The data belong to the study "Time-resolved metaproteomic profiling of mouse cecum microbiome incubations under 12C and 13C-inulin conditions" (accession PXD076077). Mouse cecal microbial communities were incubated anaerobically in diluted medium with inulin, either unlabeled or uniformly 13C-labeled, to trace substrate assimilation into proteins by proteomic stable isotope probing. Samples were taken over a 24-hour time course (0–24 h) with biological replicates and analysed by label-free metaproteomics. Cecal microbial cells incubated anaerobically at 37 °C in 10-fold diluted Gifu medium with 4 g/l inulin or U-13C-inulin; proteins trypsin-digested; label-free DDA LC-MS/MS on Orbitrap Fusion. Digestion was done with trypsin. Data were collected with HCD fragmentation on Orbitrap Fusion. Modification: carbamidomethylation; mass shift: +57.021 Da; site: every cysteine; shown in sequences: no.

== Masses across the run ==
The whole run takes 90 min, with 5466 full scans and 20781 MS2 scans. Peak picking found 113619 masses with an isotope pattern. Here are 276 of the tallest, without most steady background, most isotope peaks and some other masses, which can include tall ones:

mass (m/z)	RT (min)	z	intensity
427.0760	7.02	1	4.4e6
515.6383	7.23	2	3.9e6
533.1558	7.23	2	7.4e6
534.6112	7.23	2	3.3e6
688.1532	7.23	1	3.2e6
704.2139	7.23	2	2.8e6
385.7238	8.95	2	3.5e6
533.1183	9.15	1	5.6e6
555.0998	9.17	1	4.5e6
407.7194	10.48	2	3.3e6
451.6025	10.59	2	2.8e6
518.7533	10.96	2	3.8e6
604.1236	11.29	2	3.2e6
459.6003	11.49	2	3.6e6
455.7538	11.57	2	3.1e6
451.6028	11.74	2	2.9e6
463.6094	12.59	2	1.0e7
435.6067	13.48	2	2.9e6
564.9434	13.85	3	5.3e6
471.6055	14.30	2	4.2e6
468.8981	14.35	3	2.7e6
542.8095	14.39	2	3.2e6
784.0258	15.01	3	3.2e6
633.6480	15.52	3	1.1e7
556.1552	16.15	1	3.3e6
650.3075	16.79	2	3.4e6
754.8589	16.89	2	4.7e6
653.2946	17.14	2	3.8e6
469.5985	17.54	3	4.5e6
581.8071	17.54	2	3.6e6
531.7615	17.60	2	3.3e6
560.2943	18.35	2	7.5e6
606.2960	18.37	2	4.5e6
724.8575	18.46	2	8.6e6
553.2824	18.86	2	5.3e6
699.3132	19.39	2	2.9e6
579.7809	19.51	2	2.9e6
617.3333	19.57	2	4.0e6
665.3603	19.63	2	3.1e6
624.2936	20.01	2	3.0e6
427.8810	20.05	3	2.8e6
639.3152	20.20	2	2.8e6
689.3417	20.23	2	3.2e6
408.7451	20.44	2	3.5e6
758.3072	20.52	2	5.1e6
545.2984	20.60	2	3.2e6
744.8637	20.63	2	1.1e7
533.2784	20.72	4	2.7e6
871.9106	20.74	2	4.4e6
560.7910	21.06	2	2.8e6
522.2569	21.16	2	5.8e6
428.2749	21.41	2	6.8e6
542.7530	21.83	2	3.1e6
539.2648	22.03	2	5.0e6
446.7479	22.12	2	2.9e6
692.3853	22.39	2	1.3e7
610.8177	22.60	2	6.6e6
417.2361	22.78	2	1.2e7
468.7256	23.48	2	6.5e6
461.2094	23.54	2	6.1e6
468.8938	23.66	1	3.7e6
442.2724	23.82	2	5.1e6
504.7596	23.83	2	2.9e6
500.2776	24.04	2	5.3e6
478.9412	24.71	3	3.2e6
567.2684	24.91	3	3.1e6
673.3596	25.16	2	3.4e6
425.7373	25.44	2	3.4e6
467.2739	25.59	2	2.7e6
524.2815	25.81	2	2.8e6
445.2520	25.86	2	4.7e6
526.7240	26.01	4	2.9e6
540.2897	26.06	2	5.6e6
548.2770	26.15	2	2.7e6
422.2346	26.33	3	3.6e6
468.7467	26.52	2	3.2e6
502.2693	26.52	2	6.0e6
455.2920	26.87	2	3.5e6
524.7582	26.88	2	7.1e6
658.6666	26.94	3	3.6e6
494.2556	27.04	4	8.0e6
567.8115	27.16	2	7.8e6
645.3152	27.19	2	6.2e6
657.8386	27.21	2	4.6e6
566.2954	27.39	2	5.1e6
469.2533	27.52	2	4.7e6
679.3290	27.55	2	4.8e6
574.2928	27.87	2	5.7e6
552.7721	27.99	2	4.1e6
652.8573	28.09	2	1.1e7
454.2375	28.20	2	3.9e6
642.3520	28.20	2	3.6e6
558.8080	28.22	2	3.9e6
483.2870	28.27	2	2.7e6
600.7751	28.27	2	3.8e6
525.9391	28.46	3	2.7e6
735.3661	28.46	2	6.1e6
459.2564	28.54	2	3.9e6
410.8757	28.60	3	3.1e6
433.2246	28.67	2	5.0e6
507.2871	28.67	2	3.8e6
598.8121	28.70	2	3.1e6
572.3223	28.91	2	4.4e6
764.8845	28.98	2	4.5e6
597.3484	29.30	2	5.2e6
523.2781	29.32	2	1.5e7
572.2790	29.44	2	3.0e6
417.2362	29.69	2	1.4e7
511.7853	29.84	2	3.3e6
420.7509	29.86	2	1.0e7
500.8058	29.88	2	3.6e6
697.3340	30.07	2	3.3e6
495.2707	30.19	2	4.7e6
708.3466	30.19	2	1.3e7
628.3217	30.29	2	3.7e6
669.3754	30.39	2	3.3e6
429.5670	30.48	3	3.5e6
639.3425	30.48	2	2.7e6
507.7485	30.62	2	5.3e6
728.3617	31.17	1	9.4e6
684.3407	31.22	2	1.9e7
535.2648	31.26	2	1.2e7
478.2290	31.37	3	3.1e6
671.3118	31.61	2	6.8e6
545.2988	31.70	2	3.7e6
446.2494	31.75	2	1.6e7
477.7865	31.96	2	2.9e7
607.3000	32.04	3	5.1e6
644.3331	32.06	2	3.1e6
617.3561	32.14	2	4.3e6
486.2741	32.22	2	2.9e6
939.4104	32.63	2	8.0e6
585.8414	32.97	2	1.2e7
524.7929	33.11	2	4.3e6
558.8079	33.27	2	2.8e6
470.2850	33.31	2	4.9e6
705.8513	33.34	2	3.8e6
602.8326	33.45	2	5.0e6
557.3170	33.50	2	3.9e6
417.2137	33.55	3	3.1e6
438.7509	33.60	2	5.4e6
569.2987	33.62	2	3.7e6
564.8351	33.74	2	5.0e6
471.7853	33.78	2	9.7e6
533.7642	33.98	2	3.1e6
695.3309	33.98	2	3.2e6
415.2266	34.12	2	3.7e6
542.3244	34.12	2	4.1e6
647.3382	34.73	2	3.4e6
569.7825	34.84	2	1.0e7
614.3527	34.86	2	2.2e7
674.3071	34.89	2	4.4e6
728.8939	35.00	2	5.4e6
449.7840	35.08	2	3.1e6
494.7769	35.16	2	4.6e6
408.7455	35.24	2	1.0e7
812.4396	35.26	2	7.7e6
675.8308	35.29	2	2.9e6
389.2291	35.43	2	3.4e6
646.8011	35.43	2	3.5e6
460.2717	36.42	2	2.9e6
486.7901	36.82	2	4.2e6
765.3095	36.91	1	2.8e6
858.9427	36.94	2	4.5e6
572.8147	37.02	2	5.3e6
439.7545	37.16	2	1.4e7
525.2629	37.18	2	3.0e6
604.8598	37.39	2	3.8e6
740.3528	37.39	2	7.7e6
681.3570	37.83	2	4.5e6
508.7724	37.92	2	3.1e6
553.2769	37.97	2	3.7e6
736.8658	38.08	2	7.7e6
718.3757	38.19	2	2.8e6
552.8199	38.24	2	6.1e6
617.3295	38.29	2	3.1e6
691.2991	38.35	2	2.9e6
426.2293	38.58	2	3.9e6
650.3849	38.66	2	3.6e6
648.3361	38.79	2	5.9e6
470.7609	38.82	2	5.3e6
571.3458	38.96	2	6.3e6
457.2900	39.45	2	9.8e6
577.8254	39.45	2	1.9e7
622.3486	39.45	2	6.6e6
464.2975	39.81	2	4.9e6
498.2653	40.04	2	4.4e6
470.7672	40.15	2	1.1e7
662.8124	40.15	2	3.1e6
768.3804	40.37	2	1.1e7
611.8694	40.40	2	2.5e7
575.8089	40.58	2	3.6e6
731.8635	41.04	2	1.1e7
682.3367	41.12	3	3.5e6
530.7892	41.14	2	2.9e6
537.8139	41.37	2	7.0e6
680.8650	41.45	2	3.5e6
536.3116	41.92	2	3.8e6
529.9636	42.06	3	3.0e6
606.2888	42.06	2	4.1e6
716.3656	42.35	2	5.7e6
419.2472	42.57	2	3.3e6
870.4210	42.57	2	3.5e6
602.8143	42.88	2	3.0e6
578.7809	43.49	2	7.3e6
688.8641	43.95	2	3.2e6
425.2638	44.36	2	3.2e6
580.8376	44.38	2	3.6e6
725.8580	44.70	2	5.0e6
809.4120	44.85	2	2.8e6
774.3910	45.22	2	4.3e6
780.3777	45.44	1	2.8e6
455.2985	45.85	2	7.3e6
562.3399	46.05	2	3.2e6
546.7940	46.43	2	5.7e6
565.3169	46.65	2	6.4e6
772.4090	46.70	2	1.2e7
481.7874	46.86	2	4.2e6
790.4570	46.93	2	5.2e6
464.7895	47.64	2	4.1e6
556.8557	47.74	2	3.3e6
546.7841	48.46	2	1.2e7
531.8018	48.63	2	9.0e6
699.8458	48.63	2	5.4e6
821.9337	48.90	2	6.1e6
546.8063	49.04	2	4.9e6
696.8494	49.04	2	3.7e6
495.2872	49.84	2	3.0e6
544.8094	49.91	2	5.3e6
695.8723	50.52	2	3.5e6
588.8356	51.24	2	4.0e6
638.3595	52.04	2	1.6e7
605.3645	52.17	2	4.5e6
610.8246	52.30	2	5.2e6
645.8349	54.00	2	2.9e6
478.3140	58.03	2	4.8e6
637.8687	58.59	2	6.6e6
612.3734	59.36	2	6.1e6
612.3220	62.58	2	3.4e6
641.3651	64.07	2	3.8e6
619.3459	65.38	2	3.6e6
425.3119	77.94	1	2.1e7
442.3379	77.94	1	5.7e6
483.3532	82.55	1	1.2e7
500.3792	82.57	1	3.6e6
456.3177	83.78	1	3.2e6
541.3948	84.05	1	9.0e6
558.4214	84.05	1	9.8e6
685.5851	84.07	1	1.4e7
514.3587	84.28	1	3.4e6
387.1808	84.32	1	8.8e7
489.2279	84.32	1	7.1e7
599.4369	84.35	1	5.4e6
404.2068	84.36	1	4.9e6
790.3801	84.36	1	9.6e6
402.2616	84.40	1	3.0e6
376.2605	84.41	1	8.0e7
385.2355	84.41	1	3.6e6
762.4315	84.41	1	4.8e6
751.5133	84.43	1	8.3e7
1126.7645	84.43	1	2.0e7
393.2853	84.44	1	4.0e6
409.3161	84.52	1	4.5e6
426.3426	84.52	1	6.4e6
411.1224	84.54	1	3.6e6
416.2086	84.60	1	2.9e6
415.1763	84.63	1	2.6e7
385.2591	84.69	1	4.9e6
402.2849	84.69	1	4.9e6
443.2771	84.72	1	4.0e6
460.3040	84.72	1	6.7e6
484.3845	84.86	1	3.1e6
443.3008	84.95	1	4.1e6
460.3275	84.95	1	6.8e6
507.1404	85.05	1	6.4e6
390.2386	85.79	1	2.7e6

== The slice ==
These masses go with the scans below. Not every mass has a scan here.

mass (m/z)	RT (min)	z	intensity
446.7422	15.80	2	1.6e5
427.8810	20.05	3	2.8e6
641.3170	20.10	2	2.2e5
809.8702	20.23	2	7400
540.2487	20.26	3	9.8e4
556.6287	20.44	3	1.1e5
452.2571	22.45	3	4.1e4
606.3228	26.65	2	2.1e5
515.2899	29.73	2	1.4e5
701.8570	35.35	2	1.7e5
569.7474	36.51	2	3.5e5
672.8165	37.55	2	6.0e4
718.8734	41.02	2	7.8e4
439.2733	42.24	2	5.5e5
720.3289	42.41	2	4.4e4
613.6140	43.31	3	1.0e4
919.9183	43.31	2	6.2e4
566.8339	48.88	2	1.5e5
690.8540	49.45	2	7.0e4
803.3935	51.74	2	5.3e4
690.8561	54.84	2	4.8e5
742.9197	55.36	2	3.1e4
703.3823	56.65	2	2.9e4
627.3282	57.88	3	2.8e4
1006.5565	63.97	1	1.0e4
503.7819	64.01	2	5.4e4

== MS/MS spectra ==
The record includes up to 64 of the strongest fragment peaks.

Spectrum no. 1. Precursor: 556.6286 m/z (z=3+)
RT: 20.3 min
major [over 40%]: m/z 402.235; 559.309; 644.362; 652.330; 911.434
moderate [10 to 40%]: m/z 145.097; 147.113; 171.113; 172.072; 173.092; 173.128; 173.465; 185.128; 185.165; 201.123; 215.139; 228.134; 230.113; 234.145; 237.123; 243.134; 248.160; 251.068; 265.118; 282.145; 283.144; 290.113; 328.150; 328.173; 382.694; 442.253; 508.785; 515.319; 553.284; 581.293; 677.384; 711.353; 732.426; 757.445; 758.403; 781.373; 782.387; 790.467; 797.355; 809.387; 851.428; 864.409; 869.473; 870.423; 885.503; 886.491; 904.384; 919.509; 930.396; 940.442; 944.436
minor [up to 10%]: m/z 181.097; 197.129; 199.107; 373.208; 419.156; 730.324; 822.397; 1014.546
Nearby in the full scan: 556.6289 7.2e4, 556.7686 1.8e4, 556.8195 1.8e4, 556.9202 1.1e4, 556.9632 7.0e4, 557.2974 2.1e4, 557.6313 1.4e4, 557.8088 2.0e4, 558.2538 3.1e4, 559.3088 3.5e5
Fragment matches:
147.113,y1
234.145,y2
402.235,y4
515.319,y5
644.362,y6
757.445,y7
886.491,y8
1014.546,y10
328.173,b3
553.284,b5
711.353,b7
782.387,b8
911.434,b9
382.694,b8-H2O^2+
230.113,int(TGA)
Likeliest peptide: GRNPQTGAEIEIPASK
Conf.: 0.99
Other candidates: n/a

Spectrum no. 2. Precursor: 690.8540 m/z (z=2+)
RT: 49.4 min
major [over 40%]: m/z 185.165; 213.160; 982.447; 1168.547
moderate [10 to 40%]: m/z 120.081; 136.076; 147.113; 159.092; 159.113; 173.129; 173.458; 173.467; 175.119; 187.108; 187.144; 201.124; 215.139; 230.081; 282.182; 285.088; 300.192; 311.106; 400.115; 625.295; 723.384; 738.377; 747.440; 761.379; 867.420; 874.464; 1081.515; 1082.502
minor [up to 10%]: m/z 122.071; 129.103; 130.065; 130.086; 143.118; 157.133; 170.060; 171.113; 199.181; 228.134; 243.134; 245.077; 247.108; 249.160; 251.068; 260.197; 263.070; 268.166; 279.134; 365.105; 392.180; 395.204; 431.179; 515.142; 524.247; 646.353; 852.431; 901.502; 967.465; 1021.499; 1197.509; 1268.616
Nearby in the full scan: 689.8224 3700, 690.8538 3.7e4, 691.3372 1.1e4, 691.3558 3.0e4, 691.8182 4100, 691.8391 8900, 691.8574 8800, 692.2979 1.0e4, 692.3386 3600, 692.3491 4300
Fragment matches:
175.119,y1
395.204,y3
524.247,y4
625.295,y5
738.377,y6
867.420,y7
982.447,y8
1081.515,y9
1168.547,y10
213.160,b2
300.192,b3
282.182,b3-H2O
185.165,a2
159.113,int(VS-CO)
187.108,int(VS)
187.144,int(LT-CO)
215.139,int(LT)
243.134,int(EL)
245.077,int(DE)
431.179,int(SVDE)
136.076,immonium Y
Likeliest peptide: IVSVDELTEYGR
Conf.: 0.99
Other candidates: n/a

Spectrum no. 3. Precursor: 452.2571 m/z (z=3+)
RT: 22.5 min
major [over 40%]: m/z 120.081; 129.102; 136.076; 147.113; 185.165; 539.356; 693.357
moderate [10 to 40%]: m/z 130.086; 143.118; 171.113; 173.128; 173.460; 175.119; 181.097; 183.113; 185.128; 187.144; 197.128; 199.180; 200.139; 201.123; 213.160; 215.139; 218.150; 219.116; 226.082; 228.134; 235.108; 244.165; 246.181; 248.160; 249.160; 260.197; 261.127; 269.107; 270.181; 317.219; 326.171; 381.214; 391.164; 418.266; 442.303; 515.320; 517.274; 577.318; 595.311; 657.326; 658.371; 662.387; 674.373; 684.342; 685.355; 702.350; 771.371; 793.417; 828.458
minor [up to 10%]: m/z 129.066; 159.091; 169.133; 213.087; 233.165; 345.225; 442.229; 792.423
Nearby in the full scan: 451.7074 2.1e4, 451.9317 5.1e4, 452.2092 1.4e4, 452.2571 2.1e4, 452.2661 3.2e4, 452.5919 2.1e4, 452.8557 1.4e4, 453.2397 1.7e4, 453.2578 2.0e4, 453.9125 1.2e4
Fragment matches:
147.113,y1
218.150,y2
129.102,y1-H2O
130.086,y1-NH3
200.139,y2-H2O
201.123,y2-NH3
Likeliest peptide: KLPVEQEEALAK
Conf.: 0.50
Other candidates: n/a

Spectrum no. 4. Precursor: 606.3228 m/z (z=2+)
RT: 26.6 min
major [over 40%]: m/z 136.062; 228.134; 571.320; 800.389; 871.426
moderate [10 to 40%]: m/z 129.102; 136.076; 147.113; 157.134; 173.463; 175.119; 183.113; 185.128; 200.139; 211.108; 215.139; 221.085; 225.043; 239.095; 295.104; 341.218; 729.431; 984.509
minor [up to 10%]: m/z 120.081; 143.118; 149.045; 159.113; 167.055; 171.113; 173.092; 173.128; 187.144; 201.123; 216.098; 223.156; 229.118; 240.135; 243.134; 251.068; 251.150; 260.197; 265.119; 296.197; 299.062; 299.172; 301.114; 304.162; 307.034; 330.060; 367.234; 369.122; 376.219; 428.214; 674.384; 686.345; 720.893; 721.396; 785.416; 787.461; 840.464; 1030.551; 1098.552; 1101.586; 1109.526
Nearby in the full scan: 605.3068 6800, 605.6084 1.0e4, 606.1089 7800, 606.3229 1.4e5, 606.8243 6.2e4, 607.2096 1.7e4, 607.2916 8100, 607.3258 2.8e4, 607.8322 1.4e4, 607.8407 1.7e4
Fragment matches:
175.119,y1
304.162,y2
571.320,y5
686.345,y6
800.389,y7
871.426,y8
984.509,y9
1098.552,y10
228.134,b2
341.218,b3
211.108,b2-NH3
200.139,a2
143.118,int(AV-CO)
157.134,int(LA-CO)
171.113,int(AV)
185.128,int(LA)
201.123,int(VE-CO)
229.118,int(VE)
299.172,int(NLA)
301.114,int(AND)
Likeliest peptide: INLANDPAVER
Conf.: 0.99
Other candidates: n/a

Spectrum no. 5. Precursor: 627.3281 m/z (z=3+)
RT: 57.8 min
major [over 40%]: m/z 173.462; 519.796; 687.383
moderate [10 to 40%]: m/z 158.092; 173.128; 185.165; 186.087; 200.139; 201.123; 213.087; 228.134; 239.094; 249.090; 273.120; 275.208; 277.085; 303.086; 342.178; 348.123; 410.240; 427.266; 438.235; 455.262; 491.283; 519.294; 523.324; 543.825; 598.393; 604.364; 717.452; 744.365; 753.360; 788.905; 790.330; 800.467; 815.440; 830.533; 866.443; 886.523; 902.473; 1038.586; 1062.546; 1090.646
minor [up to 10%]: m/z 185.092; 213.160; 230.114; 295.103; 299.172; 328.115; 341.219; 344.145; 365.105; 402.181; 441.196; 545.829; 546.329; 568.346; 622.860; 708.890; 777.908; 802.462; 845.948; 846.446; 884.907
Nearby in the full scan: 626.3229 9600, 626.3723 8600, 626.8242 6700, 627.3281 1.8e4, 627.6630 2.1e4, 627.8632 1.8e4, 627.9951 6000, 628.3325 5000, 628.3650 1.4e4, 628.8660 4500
Fragment matches:
275.208,y2
491.283,y4
604.364,y5
717.452,y6
830.533,y7
1090.646,y9
545.829,y9^2+
277.085,b2
348.123,b3
790.330,b7
708.890,y12-NH3^2+
213.087,b2-CH4SO
249.090,a2
546.329,y9^2+ iso1
Likeliest peptide: M(+15.99)EAVLDDPYILITDKK
Conf.: 0.80
Other candidates: M(+15.99)EAVLDN(+0.98)PYILITDKK (0.10)

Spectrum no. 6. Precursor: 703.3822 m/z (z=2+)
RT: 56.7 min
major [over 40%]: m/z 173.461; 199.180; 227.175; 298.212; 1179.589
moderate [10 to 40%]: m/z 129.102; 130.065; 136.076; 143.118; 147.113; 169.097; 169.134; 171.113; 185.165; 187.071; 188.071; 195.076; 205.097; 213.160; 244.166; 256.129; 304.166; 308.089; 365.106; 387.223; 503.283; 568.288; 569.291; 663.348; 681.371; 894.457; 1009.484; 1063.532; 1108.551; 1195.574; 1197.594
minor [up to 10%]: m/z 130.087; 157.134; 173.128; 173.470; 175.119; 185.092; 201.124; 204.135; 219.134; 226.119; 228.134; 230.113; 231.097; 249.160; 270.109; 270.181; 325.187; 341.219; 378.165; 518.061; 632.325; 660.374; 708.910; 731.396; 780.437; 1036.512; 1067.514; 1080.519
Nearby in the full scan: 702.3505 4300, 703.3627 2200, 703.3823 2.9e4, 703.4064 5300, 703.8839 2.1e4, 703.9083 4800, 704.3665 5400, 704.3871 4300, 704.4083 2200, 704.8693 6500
Fragment matches:
147.113,y1
503.283,y4
632.325,y5
731.396,y6
894.457,y7
1009.484,y8
1108.551,y9
1179.589,y10
227.175,b2
298.212,b3
129.102,y1-H2O
130.087,y1-NH3
199.180,a2
378.165,int(VDY)
136.076,immonium Y
Likeliest peptide: LIAVDYVEQEVK
Conf.: 0.99
Other candidates: n/a

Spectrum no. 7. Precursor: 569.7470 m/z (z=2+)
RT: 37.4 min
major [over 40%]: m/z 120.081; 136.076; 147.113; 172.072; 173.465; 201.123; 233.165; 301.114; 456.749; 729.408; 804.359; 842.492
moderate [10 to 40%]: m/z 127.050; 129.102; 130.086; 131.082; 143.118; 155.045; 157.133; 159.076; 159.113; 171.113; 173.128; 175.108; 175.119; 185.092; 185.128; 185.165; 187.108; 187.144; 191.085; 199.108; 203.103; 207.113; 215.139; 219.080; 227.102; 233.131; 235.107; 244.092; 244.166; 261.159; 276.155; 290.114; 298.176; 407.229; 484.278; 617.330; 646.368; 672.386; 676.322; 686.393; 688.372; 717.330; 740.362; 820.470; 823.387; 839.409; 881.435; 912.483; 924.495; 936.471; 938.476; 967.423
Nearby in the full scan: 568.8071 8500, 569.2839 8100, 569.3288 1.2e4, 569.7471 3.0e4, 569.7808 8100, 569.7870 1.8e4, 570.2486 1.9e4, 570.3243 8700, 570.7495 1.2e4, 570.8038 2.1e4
Fragment matches:
147.113,y1
276.155,y2
717.330,y5
804.359,y6
967.423,y7
172.072,b2
129.102,y1-H2O
130.086,y1-NH3
740.362,y6-CH4SO
155.045,b2-NH3
120.081,immonium F
136.076,immonium Y
Likeliest peptide: GNYSM(+15.99)FFEK
Conf.: 0.99
Other candidates: n/a

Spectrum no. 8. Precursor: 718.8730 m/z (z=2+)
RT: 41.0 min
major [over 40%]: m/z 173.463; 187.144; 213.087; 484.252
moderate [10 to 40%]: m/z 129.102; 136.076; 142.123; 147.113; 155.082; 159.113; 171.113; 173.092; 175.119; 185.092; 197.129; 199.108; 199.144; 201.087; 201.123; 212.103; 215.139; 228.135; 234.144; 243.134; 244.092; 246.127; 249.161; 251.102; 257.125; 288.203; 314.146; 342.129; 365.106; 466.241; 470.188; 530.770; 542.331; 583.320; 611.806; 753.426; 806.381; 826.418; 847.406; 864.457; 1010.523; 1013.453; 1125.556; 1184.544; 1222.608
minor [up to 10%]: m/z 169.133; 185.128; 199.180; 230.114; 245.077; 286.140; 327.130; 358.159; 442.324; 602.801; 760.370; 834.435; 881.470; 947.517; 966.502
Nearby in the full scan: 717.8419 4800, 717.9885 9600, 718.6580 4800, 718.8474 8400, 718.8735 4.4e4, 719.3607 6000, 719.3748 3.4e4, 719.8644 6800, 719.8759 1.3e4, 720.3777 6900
Fragment matches:
257.125,y2
314.146,y3
484.252,y5
583.320,y6
753.426,y8
1125.556,y11
1222.608,y12
611.806,y12^2+
215.139,b2
1010.523,b10
466.241,y5-H2O
864.457,y9-NH3
602.801,y12-H2O^2+
197.129,b2-H2O
187.144,a2
228.135,int(GIG)
342.129,int(PDE)
470.188,int(PDEQ)
Likeliest peptide: LTPDEQGLVGIGHT
Conf.: 0.99
Other candidates: n/a

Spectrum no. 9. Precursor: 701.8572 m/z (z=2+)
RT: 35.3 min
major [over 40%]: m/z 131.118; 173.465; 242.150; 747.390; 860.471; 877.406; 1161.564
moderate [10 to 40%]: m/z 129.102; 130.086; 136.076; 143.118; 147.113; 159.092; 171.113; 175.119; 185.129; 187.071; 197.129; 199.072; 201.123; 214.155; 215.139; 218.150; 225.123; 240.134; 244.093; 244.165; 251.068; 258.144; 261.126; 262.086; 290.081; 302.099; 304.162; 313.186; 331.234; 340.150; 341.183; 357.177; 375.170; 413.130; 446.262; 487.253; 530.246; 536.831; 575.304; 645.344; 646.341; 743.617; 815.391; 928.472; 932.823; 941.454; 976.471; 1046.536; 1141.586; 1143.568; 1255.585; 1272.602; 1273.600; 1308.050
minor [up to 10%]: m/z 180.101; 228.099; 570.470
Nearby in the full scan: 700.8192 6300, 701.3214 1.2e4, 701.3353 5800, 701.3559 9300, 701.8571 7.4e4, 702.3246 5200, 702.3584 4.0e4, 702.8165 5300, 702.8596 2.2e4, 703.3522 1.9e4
Fragment matches:
147.113,y1
218.150,y2
331.234,y3
446.262,y4
575.304,y5
646.341,y6
747.390,y7
860.471,y8
1046.536,y10
1161.564,y11
242.150,b2
357.177,b3
129.102,y1-H2O
130.086,y1-NH3
201.123,y2-NH3
1272.602,y12-NH3
225.123,b2-NH3
340.150,b3-NH3
214.155,a2
302.099,int(DGE)
1273.600,y12-NH3 iso1
Likeliest peptide: LQDGEITAEDLAK
Conf.: 0.99
Other candidates: n/a

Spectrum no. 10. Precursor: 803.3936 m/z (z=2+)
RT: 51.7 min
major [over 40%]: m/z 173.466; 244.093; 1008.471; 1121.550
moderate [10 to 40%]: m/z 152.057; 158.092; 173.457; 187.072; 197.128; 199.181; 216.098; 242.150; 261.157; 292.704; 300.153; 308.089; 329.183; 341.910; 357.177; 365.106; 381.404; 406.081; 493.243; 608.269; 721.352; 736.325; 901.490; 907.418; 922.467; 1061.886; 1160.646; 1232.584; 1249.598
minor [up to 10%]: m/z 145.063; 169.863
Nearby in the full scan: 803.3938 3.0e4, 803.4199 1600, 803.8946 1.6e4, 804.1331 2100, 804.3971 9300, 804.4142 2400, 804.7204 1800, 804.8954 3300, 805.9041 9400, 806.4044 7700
Fragment matches:
261.157,y2
493.243,y4
608.269,y5
721.352,y6
907.418,y8
1008.471,y9
1121.550,y10
1249.598,y11
244.093,b3
357.177,b4
1232.584,y11-NH3
216.098,a3
329.183,a4
187.072,int(GE)
242.150,int(IQ)
300.153,int(GEI)
Likeliest peptide: GGEIQLTDAIDTMNK
Conf.: 0.99
Other candidates: n/a

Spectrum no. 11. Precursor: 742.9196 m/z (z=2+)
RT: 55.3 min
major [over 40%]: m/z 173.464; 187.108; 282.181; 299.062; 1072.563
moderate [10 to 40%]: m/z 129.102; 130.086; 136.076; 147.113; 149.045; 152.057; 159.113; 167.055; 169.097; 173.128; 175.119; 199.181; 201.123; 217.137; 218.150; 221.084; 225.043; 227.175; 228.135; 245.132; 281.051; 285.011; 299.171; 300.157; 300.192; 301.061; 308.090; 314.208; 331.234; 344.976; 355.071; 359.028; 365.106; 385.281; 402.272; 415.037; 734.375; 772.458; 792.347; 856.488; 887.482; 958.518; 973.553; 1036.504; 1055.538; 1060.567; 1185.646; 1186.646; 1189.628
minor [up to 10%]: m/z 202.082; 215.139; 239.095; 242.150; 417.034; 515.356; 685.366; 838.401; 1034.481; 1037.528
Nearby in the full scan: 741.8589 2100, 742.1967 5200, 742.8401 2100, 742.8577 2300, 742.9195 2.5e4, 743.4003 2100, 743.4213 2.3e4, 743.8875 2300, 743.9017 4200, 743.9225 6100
Fragment matches:
147.113,y1
218.150,y2
331.234,y3
402.272,y4
515.356,y5
772.458,y7
887.482,y8
958.518,y9
1072.563,y10
1185.646,y11
187.108,b2
300.192,b3
129.102,y1-H2O
130.086,y1-NH3
201.123,y2-NH3
314.208,y3-NH3
1055.538,y10-NH3
169.097,b2-H2O
282.181,b3-H2O
159.113,a2
199.181,int(LL-CO)
227.175,int(LL)
228.135,int(LN)
299.171,int(LNA)
1186.646,y11 iso1
Likeliest peptide: VSLLNADQEIALAK
Conf.: 0.99
Other candidates: n/a

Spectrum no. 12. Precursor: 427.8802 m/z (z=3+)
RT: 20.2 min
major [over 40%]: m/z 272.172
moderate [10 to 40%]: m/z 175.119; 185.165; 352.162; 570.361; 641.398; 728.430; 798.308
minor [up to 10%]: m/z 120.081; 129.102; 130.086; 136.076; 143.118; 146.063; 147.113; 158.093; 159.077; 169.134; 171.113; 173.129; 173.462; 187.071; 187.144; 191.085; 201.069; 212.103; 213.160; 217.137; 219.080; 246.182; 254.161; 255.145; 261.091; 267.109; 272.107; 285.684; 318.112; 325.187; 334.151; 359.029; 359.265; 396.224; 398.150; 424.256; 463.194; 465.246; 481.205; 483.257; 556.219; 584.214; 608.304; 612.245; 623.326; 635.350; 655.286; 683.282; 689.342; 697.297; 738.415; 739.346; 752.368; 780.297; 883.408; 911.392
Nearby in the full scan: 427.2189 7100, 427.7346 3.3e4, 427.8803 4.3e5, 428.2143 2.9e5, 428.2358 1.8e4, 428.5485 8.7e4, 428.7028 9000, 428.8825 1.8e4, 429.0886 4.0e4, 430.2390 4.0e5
Fragment matches:
175.119,y1
272.172,y2
623.326,y5
752.368,y6
883.408,y7
213.160,b2
158.093,y1-NH3
254.161,y2-H2O
255.145,y2-NH3
185.165,a2
143.118,int(IG-CO)
159.077,int(GE-CO)
171.113,int(IG)
187.071,int(GE)
261.091,int(EM)
267.109,int(EH)
318.112,int(GEM)
352.162,int(HVD)
398.150,int(MEH)
481.205,int(EHVD)
Likeliest peptide: VIGEMEHVDPR
Conf.: 0.99
Other candidates: n/a

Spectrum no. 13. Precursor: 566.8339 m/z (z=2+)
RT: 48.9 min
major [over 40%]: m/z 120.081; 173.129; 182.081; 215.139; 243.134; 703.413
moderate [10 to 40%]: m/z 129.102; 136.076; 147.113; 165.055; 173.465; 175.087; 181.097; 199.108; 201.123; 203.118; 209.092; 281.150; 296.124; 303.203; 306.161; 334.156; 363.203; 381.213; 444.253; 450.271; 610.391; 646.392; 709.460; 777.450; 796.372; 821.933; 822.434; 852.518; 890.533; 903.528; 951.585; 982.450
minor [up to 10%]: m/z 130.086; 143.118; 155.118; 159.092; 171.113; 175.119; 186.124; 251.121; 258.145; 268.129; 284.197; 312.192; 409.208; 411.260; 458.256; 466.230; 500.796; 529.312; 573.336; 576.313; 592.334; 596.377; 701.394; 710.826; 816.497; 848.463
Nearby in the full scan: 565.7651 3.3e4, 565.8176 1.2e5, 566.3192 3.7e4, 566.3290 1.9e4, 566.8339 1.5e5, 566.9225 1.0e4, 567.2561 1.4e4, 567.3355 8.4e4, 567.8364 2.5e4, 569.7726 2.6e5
Fragment matches:
182.081,y1
281.150,y2
592.334,y5
777.450,y7
890.533,y8
243.134,b2
852.518,b8
951.585,b9
215.139,a2
312.192,int(PTL)
411.260,int(PTLV)
136.076,immonium Y
Likeliest peptide: LEIGKPTLVY
Conf.: 0.99
Other candidates: n/a

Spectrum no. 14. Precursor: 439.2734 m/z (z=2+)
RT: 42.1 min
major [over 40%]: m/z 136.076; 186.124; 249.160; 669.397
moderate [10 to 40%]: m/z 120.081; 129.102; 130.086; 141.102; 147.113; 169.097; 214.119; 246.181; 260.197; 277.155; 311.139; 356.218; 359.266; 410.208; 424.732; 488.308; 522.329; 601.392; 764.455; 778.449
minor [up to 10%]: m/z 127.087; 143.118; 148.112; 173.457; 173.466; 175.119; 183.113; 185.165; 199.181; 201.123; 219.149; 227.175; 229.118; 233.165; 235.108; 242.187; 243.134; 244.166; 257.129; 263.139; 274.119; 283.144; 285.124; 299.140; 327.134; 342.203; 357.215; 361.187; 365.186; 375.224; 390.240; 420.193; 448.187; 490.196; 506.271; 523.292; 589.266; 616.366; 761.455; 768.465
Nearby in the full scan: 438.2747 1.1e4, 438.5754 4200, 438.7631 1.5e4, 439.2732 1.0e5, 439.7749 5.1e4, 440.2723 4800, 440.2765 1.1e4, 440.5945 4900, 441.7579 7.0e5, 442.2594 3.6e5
Fragment matches:
147.113,y1
246.181,y2
375.224,y3
488.308,y4
601.392,y5
277.155,b2
390.240,b3
129.102,y1-H2O
130.086,y1-NH3
357.215,y3-H2O
249.160,a2
342.203,int(IEV)
356.218,int(IIE)
136.076,immonium Y
Likeliest peptide: YLIIEVK
Conf.: 0.25
Other candidates: LYILEVK (0.20); IYLLEVK (0.20)

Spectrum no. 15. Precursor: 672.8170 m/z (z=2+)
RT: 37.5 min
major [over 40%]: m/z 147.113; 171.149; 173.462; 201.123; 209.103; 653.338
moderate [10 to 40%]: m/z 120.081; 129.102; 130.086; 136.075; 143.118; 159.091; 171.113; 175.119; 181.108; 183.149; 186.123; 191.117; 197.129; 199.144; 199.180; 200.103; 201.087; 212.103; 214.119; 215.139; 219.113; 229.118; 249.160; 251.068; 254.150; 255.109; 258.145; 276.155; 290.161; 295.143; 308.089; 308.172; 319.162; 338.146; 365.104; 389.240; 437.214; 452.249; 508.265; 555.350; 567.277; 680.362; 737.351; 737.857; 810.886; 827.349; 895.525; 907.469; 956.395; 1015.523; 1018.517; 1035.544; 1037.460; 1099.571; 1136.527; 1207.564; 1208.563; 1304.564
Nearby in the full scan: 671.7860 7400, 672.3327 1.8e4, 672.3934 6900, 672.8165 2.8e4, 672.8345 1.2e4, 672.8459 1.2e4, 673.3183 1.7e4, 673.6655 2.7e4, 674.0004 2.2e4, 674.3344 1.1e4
Fragment matches:
147.113,y1
276.155,y2
389.240,y3
1037.460,y8
1136.527,y9
1207.564,y10
209.103,b2
308.172,b3
827.349,b7
956.395,b8
129.102,y1-H2O
130.086,y1-NH3
258.145,y2-H2O
290.161,b3-H2O
181.108,a2
159.091,immonium W
1208.563,y10 iso1
Likeliest peptide: HAVSDWMEIEK
Conf.: 0.99
Other candidates: n/a

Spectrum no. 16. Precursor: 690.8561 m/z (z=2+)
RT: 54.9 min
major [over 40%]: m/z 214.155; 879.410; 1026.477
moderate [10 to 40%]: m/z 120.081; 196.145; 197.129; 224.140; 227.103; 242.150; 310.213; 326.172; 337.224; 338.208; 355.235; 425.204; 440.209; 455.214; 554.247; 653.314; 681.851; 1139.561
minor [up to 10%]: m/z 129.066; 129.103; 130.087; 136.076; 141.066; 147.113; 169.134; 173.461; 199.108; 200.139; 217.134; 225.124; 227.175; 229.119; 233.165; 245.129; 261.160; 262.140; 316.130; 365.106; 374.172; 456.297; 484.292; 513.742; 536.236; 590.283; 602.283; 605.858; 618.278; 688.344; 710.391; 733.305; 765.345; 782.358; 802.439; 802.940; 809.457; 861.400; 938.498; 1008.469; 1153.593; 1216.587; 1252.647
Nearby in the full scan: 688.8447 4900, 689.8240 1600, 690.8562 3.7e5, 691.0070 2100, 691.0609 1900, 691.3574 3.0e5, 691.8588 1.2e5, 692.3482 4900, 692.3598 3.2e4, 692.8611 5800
Fragment matches:
147.113,y1
262.140,y2
425.204,y3
653.314,y5
782.358,y6
879.410,y7
440.209,y7^2+
1026.477,y8
513.742,y8^2+
1139.561,y9
1252.647,y10
242.150,b2
355.235,b3
129.103,y1-H2O
130.087,y1-NH3
861.400,y7-H2O
1008.469,y8-H2O
224.140,b2-H2O
225.124,b2-NH3
337.224,b3-H2O
338.208,b3-NH3
484.292,b4-H2O
710.391,b6-H2O
938.498,b8-H2O
1216.587,b10-H2O
214.155,a2
681.851,p-H2O^2+
199.108,int(PE-CO)
217.134,int(FP-CO)
227.103,int(PE)
227.175,int(LI)
229.119,int(ID)
233.165,int(IF-CO)
245.129,int(FP)
261.160,int(IF)
374.172,int(FPE)
455.214,int(PEID)
618.278,int(PEIDY)
733.305,int(PEIDYD)
120.081,immonium F
136.076,immonium Y
Likeliest peptide: QLIFPEIDYDK
Conf.: 0.85
Other candidates: QLLFPEIDYDK (0.10)

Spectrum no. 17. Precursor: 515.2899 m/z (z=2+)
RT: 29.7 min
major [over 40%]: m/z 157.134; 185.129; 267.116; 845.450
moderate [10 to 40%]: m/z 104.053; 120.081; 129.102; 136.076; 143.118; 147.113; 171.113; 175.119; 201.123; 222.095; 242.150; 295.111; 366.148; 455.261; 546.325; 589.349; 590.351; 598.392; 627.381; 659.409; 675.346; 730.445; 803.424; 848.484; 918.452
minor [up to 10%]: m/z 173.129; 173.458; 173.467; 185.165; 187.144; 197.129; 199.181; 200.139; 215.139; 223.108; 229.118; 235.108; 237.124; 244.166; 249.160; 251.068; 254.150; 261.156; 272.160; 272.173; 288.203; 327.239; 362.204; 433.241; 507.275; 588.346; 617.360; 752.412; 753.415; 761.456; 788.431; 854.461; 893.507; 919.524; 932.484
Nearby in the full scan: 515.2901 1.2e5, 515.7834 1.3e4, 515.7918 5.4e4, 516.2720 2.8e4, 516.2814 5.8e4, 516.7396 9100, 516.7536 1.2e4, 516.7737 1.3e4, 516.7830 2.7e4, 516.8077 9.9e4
Fragment matches:
147.113,y1
244.166,y2
455.261,y5
675.346,y7
788.431,y8
845.450,y9
185.129,b2
242.150,b3
129.102,y1-H2O
157.134,a2
136.076,immonium Y
Likeliest peptide: AIGLGYPGGPK
Conf.: 0.95
Other candidates: n/a

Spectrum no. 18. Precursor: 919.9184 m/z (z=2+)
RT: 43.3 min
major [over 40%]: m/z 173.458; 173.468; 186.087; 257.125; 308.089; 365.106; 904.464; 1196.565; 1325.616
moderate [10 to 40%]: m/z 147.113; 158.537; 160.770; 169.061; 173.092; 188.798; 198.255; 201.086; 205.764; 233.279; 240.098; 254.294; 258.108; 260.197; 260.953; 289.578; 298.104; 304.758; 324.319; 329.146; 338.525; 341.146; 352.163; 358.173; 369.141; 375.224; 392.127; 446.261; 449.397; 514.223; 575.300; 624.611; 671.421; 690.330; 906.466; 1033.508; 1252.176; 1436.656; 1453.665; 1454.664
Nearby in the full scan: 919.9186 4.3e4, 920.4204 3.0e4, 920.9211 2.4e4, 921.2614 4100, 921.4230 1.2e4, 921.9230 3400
Fragment matches:
147.113,y1
260.197,y2
375.224,y3
446.261,y4
575.300,y5
690.330,y6
904.464,y8
1033.508,y9
1196.565,y10
1325.616,y11
1453.665,y12
186.087,b2
257.125,b3
514.223,b5
1436.656,y12-NH3
169.061,b2-NH3
240.098,b3-NH3
369.141,b4-NH3
173.092,int(AE-CO)
201.086,int(AE)
258.108,int(EQ)
329.146,int(AEQ)
1454.664,y12 iso1
Likeliest peptide: ANAEQEYETIDEADLK
Conf.: 0.99
Other candidates: n/a

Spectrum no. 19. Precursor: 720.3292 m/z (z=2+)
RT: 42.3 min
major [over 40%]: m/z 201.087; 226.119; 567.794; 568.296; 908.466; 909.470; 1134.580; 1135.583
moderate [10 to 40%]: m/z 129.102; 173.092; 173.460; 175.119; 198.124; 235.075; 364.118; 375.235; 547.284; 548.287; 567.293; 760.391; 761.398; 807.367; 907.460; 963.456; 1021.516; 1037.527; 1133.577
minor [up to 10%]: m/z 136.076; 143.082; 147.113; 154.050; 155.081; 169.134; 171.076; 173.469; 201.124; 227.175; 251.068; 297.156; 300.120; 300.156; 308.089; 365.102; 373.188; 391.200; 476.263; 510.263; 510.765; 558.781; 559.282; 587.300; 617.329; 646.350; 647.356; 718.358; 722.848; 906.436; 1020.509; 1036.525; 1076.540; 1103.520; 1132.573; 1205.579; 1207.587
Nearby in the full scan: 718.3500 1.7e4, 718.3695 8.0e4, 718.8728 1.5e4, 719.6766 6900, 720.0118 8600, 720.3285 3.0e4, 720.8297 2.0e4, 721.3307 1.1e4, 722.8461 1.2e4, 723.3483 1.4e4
Fragment matches:
175.119,y1
476.263,y4
807.367,y7
906.436,y8
963.456,y9
1076.540,y10
1205.579,y11
235.075,b2
364.118,b3
171.076,b2-CH4SO
300.120,b3-CH4SO
Likeliest peptide: SM(+15.99)ELGVSEDMLGR
Conf.: 0.90
Other candidates: n/a

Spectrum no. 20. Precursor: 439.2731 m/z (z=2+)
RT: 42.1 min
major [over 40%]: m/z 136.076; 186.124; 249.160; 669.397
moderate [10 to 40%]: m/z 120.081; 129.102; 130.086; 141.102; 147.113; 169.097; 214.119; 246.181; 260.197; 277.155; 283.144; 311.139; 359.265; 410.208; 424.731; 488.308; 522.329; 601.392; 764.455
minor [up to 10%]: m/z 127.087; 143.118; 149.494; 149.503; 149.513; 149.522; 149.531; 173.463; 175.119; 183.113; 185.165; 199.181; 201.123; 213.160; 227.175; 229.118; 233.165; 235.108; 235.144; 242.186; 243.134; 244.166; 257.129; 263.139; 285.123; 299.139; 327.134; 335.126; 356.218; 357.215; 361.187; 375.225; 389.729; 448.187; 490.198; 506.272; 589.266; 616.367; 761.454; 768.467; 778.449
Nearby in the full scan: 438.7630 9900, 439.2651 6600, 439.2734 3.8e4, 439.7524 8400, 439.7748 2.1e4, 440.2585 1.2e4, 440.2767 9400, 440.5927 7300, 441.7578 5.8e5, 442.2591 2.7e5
Fragment matches:
147.113,y1
246.181,y2
375.225,y3
488.308,y4
601.392,y5
764.455,y6
277.155,b2
129.102,y1-H2O
130.086,y1-NH3
357.215,y3-H2O
249.160,a2
356.218,int(ILE)
136.076,immonium Y
Likeliest peptide: LYILEVK
Conf.: 0.40
Other candidates: IYLLEVK (0.40); YLLELVK (0.10); LYLIIDK (0.10)

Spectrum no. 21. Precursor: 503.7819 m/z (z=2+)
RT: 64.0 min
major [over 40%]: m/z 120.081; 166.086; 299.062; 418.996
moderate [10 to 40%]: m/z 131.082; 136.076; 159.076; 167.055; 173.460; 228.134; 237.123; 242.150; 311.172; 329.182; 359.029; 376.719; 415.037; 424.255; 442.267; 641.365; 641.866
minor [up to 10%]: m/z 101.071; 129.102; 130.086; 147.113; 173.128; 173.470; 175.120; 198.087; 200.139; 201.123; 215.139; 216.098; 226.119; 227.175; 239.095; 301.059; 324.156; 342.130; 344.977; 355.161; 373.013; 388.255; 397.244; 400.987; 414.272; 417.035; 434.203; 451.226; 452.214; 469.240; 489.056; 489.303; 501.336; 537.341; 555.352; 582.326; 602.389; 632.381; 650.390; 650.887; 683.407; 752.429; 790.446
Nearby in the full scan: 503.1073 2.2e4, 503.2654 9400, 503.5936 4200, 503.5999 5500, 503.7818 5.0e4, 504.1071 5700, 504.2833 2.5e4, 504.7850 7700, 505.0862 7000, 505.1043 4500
Fragment matches:
166.086,y1
237.123,y2
324.156,y3
452.214,y4
228.134,b2
329.182,b3
442.267,b4
555.352,b5
683.407,b6
434.203,y4-H2O
311.172,b3-H2O
424.255,b4-H2O
537.341,b5-H2O
752.429,b7-H2O
200.139,a2
414.272,a4
101.071,immonium Q
120.081,immonium F
Likeliest peptide: INTILQSAF
Conf.: 0.99
Other candidates: n/a

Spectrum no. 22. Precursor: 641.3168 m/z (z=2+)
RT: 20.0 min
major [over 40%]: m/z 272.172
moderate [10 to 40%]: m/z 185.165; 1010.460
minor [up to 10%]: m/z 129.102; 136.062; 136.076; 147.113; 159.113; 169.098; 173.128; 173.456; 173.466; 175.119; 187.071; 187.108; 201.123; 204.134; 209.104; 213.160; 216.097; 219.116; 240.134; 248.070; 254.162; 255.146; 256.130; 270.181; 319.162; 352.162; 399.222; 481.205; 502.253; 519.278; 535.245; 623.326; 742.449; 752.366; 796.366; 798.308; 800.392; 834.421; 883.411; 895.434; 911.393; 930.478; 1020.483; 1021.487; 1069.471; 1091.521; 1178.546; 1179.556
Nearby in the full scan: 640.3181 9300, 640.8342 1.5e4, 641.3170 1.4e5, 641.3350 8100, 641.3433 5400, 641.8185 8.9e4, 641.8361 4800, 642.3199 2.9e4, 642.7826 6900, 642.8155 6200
Same neutral mass as scan 12, in a different charge state and at about the same time. Shared peaks include scan 12's b2, y1, y2, y5, y6 and y7.
Fragment matches:
175.119,y1
272.172,y2
623.326,y5
752.366,y6
883.411,y7
1069.471,y9
535.245,y9^2+
213.160,b2
270.181,b3
399.222,b4
796.366,b7
895.434,b8
1010.460,b9
254.162,y2-H2O
255.146,y2-NH3
185.165,a2
187.071,int(GE)
352.162,int(HVD)
481.205,int(EHVD)
Likeliest peptide: VIGEMEHVDPR
Conf.: 0.99
Other candidates: n/a

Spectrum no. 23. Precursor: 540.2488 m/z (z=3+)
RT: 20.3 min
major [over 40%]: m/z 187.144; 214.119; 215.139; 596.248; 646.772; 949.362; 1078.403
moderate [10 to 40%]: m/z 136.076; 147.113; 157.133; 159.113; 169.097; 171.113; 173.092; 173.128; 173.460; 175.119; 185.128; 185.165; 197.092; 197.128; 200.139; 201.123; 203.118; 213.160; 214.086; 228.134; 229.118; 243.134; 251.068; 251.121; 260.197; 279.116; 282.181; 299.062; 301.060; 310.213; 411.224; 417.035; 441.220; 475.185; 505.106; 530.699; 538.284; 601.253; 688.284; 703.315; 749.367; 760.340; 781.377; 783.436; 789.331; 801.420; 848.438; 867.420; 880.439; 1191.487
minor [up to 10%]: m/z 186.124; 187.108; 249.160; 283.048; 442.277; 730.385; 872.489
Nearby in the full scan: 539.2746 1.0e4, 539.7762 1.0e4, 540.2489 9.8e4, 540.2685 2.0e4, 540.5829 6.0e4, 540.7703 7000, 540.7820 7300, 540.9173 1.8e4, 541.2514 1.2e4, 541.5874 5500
Fragment matches:
175.119,y1
441.220,y3
601.253,y4
688.284,y5
789.331,y6
949.362,y7
475.185,y7^2+
1078.403,y8
1191.487,y9
596.248,y9^2+
646.772,y10^2+
703.315,y11^2+
760.340,y12^2+
214.119,b2
530.699,y8-H2O^2+
197.092,b2-NH3
411.224,b4-NH3
186.124,a2
Likeliest peptide: VNITLECTSCHER
Conf.: 0.99
Other candidates: n/a

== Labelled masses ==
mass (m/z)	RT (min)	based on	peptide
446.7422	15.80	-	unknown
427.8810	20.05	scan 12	VIGEMEHVDPR
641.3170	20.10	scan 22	VIGEMEHVDPR
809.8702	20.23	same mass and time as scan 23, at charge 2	VNITLECTSCHER
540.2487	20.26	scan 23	VNITLECTSCHER
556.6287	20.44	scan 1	GRNPQTGAEIEIPASK
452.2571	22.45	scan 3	KLPVEQEEALAK (uncertain)
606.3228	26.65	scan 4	INLANDPAVER
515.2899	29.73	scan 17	AIGLGYPGGPK
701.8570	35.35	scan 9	LQDGEITAEDLAK
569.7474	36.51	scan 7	GNYSM(+15.99)FFEK
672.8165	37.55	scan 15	HAVSDWMEIEK
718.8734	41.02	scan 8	LTPDEQGLVGIGHT
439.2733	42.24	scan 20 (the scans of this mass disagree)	LYILEVK (only a guess)
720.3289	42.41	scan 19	SM(+15.99)ELGVSEDMLGR
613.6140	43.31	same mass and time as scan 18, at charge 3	ANAEQEYETIDEADLK
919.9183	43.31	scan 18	ANAEQEYETIDEADLK
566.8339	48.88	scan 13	LEIGKPTLVY
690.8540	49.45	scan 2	IVSVDELTEYGR
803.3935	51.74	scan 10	GGEIQLTDAIDTMNK
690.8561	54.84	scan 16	QLIFPEIDYDK
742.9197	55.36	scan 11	VSLLNADQEIALAK
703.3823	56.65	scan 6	LIAVDYVEQEVK
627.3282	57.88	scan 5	M(+15.99)EAVLDDPYILITDKK (uncertain)
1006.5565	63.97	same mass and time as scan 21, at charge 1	INTILQSAF
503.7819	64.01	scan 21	INTILQSAF